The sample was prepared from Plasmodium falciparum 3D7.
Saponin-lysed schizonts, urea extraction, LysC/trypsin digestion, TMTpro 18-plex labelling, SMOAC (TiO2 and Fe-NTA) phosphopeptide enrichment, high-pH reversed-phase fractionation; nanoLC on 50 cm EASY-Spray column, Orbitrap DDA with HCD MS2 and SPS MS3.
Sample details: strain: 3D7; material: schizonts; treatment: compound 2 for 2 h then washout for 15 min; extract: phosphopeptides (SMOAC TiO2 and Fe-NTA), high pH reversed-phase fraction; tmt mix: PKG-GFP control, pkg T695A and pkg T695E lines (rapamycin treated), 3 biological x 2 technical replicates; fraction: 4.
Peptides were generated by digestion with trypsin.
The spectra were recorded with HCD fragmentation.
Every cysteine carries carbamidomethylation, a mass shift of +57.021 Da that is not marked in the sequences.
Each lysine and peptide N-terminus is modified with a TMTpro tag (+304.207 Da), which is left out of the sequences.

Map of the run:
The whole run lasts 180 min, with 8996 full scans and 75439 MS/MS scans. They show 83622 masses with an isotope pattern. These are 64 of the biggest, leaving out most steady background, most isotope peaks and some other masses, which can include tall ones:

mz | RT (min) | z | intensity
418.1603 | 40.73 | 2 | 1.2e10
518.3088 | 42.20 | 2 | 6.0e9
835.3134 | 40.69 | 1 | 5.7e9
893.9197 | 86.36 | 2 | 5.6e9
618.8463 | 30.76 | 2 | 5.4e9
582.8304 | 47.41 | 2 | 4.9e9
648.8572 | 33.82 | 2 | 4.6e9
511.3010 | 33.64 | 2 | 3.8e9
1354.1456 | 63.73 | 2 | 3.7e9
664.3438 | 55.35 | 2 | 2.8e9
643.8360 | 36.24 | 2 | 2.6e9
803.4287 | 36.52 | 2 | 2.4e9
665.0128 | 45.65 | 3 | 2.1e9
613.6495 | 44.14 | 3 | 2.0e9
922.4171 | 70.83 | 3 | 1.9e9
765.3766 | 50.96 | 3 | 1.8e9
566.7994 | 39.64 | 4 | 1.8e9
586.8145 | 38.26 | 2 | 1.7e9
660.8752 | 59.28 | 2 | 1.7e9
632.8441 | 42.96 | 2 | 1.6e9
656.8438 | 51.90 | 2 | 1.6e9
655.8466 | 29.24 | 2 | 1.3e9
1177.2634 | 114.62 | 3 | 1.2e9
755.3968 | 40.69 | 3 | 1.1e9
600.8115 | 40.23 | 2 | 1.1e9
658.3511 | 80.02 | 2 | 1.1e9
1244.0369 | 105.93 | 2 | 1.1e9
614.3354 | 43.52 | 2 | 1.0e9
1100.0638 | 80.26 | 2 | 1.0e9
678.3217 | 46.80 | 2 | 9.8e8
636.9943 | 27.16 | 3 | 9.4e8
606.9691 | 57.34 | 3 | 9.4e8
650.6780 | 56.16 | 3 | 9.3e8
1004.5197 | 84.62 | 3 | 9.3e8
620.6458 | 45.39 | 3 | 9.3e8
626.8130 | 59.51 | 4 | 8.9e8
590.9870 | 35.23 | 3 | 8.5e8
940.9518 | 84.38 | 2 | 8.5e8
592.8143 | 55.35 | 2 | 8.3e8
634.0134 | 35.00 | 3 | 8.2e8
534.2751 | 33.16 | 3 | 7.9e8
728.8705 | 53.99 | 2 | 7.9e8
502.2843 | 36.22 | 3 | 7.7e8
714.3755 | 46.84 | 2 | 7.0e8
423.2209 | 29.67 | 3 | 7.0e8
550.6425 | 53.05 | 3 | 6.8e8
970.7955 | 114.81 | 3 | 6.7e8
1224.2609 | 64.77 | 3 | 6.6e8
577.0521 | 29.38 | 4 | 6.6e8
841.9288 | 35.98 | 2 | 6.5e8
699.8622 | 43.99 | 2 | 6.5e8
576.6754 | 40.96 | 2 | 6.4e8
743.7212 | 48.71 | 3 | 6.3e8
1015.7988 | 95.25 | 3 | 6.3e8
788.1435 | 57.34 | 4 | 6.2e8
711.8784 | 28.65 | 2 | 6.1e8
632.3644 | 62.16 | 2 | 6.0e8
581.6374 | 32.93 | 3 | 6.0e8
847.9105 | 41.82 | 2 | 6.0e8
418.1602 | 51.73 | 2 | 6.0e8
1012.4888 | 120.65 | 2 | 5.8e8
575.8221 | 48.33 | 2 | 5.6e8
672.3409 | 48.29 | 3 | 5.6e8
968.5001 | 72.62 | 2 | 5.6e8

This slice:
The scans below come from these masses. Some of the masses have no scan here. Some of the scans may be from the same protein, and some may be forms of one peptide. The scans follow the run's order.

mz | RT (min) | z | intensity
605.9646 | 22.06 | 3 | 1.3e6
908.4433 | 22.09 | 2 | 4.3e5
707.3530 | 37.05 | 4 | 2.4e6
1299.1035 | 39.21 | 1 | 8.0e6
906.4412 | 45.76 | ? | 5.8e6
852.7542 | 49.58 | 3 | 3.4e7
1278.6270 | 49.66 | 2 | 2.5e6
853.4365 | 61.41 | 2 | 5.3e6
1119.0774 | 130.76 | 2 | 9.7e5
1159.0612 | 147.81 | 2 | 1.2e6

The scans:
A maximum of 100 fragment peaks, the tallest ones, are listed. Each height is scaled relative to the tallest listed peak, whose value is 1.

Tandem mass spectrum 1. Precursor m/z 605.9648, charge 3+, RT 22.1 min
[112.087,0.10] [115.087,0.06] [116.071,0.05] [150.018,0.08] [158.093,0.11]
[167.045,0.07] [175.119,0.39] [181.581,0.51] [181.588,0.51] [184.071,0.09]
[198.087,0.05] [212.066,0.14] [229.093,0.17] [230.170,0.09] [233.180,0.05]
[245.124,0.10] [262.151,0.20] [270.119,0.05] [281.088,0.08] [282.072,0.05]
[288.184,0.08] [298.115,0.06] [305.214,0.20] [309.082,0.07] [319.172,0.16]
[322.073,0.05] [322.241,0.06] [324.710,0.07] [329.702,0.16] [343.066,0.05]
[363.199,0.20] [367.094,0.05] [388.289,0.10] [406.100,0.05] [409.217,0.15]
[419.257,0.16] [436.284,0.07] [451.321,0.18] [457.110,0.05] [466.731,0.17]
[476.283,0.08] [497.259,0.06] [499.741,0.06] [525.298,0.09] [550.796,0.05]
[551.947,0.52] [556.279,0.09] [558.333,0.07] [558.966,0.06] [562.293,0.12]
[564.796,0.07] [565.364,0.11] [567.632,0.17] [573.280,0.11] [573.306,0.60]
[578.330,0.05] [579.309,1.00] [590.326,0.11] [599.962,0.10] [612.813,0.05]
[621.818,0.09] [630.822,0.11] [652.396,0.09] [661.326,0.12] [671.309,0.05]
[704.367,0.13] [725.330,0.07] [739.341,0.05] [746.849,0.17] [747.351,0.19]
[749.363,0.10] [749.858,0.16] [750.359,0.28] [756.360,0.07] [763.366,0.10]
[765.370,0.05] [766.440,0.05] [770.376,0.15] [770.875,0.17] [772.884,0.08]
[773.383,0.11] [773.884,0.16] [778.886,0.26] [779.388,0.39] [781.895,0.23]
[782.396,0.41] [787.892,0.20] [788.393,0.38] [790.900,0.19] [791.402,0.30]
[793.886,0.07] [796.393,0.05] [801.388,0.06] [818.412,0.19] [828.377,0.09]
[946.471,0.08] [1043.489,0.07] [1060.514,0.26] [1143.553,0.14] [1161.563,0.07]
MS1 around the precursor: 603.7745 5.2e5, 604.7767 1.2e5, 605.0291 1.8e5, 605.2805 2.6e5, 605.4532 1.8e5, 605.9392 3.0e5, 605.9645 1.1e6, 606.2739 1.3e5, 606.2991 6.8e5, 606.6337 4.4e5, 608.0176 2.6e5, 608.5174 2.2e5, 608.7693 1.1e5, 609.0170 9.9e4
Putative peptide: NRT[Phospho]NQNNNITSR
Assignment confidence: 0.99
Protein: Sortilin (PF3D7_1451800, Q8IKV8)
Ions assigned: {"112.09": "imm(R-NH3)", "158.09": "y1-NH3+", "175.12": "y1+", "245.12": "y2-NH3+", "262.15": "y2+", "288.18": "b2++", "305.21": "tag ion", "329.70": "b3-H3PO4++", "363.20": "y3+", "419.26": "b1+", "476.28": "y4+", "499.74": "b5++", "558.33": "b2-NH3+", "564.80": "b7-H3PO4++", "573.31": "precursor-H3PO4+++", "590.33": "y5+", "599.96": "precursor-H2O+++", "621.82": "b8-H3PO4++", "704.37": "y6+", "739.34": "b3-NH3+", "801.39": "y7-NH3+", "818.41": "y7+", "946.47": "y8+", "1043.49": "y9-NH3+", "1060.51": "y9+", "1143.55": "y10-H3PO4+"}

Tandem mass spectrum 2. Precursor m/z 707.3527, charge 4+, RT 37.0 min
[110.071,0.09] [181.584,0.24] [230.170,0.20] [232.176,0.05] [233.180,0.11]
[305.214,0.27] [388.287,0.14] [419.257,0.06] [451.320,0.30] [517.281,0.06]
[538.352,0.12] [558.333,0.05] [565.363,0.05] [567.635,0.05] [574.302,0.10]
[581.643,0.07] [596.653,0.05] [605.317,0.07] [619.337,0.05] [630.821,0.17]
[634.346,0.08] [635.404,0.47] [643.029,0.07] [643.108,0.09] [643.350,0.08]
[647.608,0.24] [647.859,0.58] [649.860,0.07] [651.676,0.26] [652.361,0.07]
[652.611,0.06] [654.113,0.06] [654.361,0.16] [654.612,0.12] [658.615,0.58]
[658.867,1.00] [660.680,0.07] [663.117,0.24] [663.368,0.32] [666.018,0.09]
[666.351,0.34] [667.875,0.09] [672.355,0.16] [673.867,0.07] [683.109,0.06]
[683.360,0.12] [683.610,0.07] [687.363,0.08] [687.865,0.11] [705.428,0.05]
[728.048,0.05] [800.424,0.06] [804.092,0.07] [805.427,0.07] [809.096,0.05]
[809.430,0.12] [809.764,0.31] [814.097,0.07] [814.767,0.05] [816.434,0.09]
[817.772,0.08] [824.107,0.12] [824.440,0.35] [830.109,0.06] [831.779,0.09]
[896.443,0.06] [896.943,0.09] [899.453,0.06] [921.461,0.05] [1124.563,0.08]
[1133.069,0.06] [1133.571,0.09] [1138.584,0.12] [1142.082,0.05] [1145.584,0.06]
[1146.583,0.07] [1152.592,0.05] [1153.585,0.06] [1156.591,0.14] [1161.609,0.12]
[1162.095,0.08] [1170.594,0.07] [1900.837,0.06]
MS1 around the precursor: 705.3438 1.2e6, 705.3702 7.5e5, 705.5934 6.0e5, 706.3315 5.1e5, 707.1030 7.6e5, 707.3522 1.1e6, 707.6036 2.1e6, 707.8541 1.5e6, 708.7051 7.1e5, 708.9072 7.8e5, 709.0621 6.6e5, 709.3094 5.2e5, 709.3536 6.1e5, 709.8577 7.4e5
Putative peptide: NRTNQNNNITS[Phospho]RNIS[Phospho]PSK
Assignment confidence: 0.65
Alternative assignments: NRTNQNNNIT[Phospho]SRNIS[Phospho]PSK (0.20)
Protein: Sortilin (PF3D7_1451800, Q8IKV8)
Ions assigned (best match): {"305.21": "tag ion", "419.26": "b1+", "451.32": "y1+", "538.35": "y2+", "558.33": "b2-NH3+", "630.82": "b8++", "635.40": "y3+", "687.36": "b9++", "687.87": "b9++ 13C", "1146.58": "b7+"}

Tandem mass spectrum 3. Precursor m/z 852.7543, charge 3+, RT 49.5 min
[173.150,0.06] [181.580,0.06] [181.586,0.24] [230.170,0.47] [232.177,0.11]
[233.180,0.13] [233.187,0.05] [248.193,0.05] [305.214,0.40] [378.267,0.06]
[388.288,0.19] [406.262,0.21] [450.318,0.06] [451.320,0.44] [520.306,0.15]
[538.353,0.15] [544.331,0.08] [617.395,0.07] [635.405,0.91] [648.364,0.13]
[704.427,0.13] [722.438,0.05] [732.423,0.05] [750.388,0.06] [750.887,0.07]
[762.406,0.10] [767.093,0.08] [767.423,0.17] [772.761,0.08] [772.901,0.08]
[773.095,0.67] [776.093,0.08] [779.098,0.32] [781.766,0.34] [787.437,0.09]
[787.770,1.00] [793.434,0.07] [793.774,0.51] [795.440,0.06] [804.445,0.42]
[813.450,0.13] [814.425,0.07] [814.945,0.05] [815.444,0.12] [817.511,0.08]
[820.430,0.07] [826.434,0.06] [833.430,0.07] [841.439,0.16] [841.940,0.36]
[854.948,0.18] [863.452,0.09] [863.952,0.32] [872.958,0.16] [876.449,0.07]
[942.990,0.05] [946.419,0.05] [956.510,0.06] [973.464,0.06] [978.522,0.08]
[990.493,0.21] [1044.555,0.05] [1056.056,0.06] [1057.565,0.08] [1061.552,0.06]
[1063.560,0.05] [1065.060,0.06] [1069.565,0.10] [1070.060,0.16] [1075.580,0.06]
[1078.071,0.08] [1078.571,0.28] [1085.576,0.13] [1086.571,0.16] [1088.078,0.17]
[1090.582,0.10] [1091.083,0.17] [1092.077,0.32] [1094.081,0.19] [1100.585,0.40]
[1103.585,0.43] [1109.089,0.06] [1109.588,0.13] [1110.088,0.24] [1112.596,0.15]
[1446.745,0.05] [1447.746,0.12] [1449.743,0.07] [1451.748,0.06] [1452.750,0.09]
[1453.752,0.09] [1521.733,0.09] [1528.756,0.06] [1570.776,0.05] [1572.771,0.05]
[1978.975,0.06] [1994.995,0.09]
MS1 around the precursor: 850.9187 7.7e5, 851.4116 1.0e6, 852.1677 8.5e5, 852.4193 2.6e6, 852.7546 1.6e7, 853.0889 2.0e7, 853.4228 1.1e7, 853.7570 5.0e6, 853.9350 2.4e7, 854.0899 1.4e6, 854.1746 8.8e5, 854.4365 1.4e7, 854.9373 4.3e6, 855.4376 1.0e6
Putative peptide: TNQNNNITS[Phospho]RNIS[Phospho]PSK
Assignment confidence: 0.90
Alternative assignments: TNQNNNIT[Phospho]SRNIS[Phospho]PSK (0.05)
Protein: Sortilin (PF3D7_1451800, Q8IKV8)
Ions assigned (best match): {"305.21": "tag ion", "378.27": "a1+", "406.26": "b1+", "451.32": "y1+", "520.31": "b2+", "538.35": "y2+", "544.33": "y7-H3PO4++", "617.40": "y3-H2O+", "635.41": "y3+", "648.36": "b3+", "704.43": "y4-H3PO4+", "762.41": "b4+", "817.51": "y5-H3PO4+", "876.45": "b5+", "973.46": "b6-NH3+", "990.49": "b6+", "1075.58": "a7+", "1085.58": "b7-H2O+", "1086.57": "b7-H2O+ 13C", "1103.59": "b7+"}

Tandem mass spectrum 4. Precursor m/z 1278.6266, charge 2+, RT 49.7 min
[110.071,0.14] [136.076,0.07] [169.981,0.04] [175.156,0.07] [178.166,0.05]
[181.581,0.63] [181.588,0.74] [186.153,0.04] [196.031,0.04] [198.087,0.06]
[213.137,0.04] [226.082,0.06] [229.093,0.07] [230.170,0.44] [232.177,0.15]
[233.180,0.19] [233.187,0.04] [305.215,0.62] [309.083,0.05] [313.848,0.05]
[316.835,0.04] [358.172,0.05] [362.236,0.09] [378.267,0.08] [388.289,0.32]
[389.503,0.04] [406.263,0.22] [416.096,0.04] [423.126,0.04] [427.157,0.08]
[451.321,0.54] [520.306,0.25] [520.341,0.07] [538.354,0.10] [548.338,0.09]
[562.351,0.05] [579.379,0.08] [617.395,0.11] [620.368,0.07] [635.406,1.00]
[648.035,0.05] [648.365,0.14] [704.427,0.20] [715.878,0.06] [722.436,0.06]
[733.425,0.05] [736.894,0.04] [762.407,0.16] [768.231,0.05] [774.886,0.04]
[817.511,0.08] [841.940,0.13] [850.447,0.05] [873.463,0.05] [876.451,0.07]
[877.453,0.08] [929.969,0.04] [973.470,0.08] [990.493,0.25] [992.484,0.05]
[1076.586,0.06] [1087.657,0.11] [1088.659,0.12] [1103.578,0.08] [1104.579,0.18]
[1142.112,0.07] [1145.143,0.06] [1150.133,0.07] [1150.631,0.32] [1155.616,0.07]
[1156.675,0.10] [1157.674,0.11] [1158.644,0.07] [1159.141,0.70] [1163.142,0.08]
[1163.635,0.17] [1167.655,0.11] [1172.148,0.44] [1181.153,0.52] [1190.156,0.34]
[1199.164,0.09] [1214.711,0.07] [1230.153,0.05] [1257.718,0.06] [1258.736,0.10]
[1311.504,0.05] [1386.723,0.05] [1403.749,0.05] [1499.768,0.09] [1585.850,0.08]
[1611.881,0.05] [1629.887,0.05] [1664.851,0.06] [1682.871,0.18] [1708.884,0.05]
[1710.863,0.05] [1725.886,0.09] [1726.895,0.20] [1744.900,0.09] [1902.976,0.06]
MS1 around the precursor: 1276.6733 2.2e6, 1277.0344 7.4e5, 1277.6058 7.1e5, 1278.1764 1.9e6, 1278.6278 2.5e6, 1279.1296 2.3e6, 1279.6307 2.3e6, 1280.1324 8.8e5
Same neutral mass as scan 3, at another charge and at about the same time. The peaks in common include that scan's b3+, b4+, b5+, b6+, b7+, y1+, y2+ and y3+.
Putative peptide: TNQNNNITS[Phospho]RNIS[Phospho]PSK
Assignment confidence: 0.65
Alternative assignments: TNQNNNIT[Phospho]SRNIS[Phospho]PSK (0.30)
Protein: Sortilin (PF3D7_1451800, Q8IKV8)
Ions assigned (best match): {"305.22": "tag ion", "378.27": "a1+", "406.26": "b1+", "451.32": "y1+", "520.31": "b2+", "520.34": "y2-H2O+", "538.35": "y2+", "617.40": "y3-H2O+", "620.37": "a3+", "635.41": "y3+", "648.37": "b3+", "704.43": "y4-H3PO4+", "762.41": "b4+", "774.89": "y10-H2O++", "817.51": "y5-H3PO4+", "876.45": "b5+", "973.47": "b6-NH3+", "990.49": "b6+", "1087.66": "y7-H3PO4+", "1088.66": "y7-H3PO4+ 13C", "1103.58": "b7+"}

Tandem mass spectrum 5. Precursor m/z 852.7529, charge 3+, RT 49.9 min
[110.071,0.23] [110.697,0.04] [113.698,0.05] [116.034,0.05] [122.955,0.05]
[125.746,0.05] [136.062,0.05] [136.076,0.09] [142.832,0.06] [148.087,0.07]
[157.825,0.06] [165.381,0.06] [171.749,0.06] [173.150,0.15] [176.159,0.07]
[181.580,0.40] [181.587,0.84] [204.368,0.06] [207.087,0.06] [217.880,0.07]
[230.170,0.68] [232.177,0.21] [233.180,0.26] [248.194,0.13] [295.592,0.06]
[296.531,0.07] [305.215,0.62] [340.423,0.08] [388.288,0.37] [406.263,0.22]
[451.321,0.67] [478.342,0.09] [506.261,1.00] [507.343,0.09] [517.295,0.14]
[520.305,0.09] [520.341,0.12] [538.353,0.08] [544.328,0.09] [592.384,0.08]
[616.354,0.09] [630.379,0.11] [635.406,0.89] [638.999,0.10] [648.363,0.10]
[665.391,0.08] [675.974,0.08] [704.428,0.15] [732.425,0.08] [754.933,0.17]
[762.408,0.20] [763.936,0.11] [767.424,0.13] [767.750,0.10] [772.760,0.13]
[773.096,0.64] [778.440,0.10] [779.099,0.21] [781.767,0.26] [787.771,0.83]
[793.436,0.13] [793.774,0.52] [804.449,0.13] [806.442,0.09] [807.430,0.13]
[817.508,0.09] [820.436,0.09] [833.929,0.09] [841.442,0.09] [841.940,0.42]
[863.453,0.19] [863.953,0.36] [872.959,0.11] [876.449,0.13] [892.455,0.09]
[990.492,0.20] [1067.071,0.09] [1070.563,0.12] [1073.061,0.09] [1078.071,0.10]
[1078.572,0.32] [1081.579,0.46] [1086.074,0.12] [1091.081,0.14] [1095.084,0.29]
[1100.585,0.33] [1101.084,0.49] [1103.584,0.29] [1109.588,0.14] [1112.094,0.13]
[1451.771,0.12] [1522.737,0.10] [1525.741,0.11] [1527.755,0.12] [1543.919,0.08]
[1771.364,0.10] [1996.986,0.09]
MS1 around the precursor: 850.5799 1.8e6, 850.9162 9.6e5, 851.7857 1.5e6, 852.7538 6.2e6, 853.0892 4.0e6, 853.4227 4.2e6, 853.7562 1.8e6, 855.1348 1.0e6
The same precursor as scan 3 and at about the same time. The peaks in common include scan 3's b3+, b4+, b5+, b6+, b7+, y1+, y2+ and y3+.
Putative peptide: TNQNNNITS[Phospho]RNIS[Phospho]PSK
Assignment confidence: 0.85
Alternative assignments: TNQNNNIT[Phospho]SRNIS[Phospho]PSK (0.15)
Protein: Sortilin (PF3D7_1451800, Q8IKV8)
Ions assigned (best match): {"305.22": "tag ion", "406.26": "b1+", "451.32": "y1+", "506.26": "y6-H2O++", "520.31": "b2+", "520.34": "y2-H2O+", "538.35": "y2+", "544.33": "y7-H3PO4++", "635.41": "y3+", "648.36": "b3+", "704.43": "y4-H3PO4+", "762.41": "b4+", "817.51": "y5-H3PO4+", "876.45": "b5+", "990.49": "b6+", "1103.58": "b7+"}

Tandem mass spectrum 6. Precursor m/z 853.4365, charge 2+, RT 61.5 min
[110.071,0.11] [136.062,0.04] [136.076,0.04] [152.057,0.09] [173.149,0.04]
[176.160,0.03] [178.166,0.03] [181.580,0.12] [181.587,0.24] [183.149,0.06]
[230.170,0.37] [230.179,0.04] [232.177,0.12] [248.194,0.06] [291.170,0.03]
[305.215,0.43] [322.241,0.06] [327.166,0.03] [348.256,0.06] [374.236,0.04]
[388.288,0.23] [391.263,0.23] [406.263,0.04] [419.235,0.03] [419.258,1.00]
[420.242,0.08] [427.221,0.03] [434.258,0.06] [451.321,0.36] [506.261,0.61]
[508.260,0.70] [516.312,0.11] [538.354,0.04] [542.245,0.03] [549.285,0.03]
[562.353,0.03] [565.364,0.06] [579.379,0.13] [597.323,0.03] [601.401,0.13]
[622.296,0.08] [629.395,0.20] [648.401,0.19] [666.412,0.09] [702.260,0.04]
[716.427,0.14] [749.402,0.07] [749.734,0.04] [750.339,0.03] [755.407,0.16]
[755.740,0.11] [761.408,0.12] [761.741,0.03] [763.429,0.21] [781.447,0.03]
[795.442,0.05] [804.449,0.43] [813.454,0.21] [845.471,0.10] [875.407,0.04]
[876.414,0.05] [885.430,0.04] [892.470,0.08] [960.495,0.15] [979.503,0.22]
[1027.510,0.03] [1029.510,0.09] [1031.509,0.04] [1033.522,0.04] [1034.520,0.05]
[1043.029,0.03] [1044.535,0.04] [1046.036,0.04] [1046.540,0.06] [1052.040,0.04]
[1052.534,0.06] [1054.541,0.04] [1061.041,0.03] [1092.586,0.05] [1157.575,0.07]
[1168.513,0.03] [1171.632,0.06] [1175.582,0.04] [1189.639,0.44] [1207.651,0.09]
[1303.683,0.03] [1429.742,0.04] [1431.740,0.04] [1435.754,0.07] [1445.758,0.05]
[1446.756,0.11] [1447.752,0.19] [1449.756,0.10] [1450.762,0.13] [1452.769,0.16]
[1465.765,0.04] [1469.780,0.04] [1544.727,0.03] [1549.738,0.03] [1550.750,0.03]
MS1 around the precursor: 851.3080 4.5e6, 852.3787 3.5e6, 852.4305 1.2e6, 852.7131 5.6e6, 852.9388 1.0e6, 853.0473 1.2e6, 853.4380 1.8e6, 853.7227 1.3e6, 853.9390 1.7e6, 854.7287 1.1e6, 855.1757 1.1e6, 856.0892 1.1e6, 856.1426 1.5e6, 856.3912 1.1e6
Putative peptide: NPLSEDS[Phospho]QK
Assignment confidence: 0.99
Protein: DNA damage-inducible protein 1, putative (PF3D7_1409300, Q8IM03)
Ions assigned: {"305.22": "tag ion", "391.26": "a1+", "419.26": "b1+", "427.22": "int. PLSE", "451.32": "y1+", "516.31": "b2+", "542.25": "int. PLSED", "562.35": "y2-NH3+", "579.38": "y2+", "601.40": "a3+", "629.40": "b3+", "648.40": "y3-H3PO4+", "716.43": "b4+", "763.43": "y4-H3PO4+", "804.45": "precursor-H3PO4++", "845.47": "b5+", "892.47": "y5-H3PO4+", "960.50": "b6+", "979.50": "y6-H3PO4+", "1029.51": "b7-H3PO4+", "1092.59": "y7-H3PO4+", "1157.58": "b8-H3PO4+", "1189.64": "y8-H3PO4+"}

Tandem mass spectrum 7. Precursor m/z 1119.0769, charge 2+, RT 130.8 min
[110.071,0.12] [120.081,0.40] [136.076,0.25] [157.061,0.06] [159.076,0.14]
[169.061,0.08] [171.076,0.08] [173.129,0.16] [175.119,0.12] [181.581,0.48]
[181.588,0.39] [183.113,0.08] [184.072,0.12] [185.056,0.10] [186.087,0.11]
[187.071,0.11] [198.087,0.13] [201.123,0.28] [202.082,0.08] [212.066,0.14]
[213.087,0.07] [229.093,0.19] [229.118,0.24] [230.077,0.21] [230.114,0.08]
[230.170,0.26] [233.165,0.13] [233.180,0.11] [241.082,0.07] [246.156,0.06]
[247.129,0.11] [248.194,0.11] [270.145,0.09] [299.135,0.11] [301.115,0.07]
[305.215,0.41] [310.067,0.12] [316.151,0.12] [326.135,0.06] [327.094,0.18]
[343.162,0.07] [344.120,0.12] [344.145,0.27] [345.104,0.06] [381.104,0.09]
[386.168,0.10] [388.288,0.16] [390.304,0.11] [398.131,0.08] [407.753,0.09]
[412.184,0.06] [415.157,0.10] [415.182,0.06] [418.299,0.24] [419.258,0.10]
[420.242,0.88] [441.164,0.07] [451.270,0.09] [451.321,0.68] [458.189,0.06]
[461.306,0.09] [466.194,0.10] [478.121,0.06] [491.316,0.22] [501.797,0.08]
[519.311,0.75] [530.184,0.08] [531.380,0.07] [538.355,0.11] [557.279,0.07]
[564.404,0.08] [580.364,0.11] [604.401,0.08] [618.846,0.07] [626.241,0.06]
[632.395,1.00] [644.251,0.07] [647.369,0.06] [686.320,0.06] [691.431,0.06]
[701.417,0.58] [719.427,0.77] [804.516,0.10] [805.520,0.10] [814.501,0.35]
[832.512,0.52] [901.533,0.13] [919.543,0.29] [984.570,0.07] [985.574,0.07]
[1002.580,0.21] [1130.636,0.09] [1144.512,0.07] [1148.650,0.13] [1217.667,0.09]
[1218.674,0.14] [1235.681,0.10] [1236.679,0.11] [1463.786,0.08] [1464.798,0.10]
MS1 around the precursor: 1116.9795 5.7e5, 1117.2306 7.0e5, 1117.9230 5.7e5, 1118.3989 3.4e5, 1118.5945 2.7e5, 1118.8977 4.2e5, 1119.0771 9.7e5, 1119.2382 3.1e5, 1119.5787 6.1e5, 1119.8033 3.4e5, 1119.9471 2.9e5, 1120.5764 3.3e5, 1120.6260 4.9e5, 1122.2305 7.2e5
Putative peptide: DVISISTQSIDIDANNDL
Assignment confidence: 0.99
Protein: DNA damage-inducible protein 1, putative (PF3D7_1409300, Q8IM03)
Ions assigned: {"159.08": "int. DA-CO", "173.13": "int. IS-CO", "183.11": "int. IS-H2O", "186.09": "int. AN", "187.07": "int. DA", "201.12": "int. IS", "202.08": "int. ND-CO", "229.09": "int. NN", "229.12": "y2-H2O+", "230.08": "int. ND", "230.11": "int. TQ", "247.13": "y2+", "301.12": "int. DAN", "305.22": "tag ion", "316.15": "int. SID", "343.16": "y3-H2O+", "344.12": "int. NND", "344.15": "y3-NH3+", "415.16": "int. DANN", "415.18": "int. DIDA", "420.24": "b1+", "458.19": "y4-NH3+", "491.32": "a2+", "519.31": "b2+", "604.40": "a3+", "632.40": "b3+", "644.25": "y6-NH3+", "691.43": "a4+", "701.42": "b4-H2O+", "719.43": "b4+", "804.52": "a5+", "814.50": "b5-H2O+", "832.51": "b5+", "901.53": "b6-H2O+", "919.54": "b6+", "1002.58": "b7-H2O+", "1130.64": "b8-H2O+", "1148.65": "b8+", "1217.67": "b9-H2O+", "1235.68": "b9+", "1236.68": "b9+ 13C", "1463.79": "b11+", "1464.80": "b11+ 13C"}

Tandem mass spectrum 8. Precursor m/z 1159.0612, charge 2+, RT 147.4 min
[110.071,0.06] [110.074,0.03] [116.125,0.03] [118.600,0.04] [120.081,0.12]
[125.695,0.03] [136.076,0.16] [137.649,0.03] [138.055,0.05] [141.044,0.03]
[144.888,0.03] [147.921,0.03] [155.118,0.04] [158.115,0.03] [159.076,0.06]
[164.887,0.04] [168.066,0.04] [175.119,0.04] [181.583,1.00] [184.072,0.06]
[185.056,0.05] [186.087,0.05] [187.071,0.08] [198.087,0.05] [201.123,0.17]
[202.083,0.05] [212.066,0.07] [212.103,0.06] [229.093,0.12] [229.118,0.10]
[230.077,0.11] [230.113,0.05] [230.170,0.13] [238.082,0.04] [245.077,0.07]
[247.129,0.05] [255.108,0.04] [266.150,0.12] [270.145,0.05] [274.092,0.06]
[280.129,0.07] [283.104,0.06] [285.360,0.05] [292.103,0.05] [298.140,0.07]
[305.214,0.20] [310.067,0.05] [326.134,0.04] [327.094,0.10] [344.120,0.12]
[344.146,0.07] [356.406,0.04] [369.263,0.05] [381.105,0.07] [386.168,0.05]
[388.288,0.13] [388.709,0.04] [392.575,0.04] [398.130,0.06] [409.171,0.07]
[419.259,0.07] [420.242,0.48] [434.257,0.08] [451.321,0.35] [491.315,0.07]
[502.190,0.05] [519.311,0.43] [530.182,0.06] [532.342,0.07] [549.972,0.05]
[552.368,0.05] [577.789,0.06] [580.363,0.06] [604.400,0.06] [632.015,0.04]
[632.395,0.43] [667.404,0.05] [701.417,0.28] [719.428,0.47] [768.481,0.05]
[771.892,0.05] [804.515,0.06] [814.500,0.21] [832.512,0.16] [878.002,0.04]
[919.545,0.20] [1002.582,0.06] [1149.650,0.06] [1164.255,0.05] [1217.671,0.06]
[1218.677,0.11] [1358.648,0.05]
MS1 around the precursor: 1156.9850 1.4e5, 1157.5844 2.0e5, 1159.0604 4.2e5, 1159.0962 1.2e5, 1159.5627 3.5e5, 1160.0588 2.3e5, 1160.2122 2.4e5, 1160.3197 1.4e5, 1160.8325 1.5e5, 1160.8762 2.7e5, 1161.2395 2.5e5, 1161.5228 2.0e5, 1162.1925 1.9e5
Against scan 7, this peptide measures about 79.97 Da heavier. Shared peaks include that scan's b1+, b2+, b3+, b4+, b5+, b6+ and y2+.
Putative peptide: DVISISTQS[Phospho]IDIDANNDL
Assignment confidence: 0.60
Alternative assignments: DVISIST[Phospho]QSIDIDANNDL (0.30)
Protein: DNA damage-inducible protein 1, putative (PF3D7_1409300, Q8IM03)
Ions assigned (best match): {"229.12": "y2-H2O+", "247.13": "y2+", "305.21": "tag ion", "344.12": "int. NND", "344.15": "y3-NH3+", "420.24": "b1+", "491.32": "a2+", "519.31": "b2+", "604.40": "a3+", "632.40": "b3+", "701.42": "b4-H2O+", "719.43": "b4+", "804.52": "a5+", "814.50": "b5-H2O+", "832.51": "b5+", "919.55": "b6+", "1002.58": "b7-H2O+", "1217.67": "b9-H3PO4+"}

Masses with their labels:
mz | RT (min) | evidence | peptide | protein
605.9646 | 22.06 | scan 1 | NRT[Phospho]NQNNNITSR | Sortilin (Q8IKV8)
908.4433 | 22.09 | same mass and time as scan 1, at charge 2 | NRT[Phospho]NQNNNITSR | Sortilin (Q8IKV8)
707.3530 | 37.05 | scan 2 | NRTNQNNNITS[Phospho]RNIS[Phospho]PSK (site uncertain) | Sortilin (Q8IKV8)
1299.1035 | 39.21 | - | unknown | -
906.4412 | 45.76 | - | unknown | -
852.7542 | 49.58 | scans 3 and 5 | TNQNNNITS[Phospho]RNIS[Phospho]PSK (site uncertain) | Sortilin (Q8IKV8)
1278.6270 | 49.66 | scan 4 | TNQNNNITS[Phospho]RNIS[Phospho]PSK (site uncertain) | Sortilin (Q8IKV8)
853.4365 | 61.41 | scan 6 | NPLSEDS[Phospho]QK | DNA damage-inducible protein 1, putative (Q8IM03)
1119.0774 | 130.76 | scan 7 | DVISISTQSIDIDANNDL | DNA damage-inducible protein 1, putative (Q8IM03)
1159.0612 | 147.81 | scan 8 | DVISISTQS[Phospho]IDIDANNDL (site uncertain) | DNA damage-inducible protein 1, putative (Q8IM03)

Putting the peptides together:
- Scans 1, 2, 3, 4 and 5: 3 peptides of Sortilin (PF3D7_1451800, Q8IKV8). These scans cover residues 869-886 of its 895 residues.
- Scans 6, 7 and 8: 2 peptides of DNA damage-inducible protein 1, putative (PF3D7_1409300, Q8IM03). These scans cover residues 206-214 and 365-382 of its 382 residues.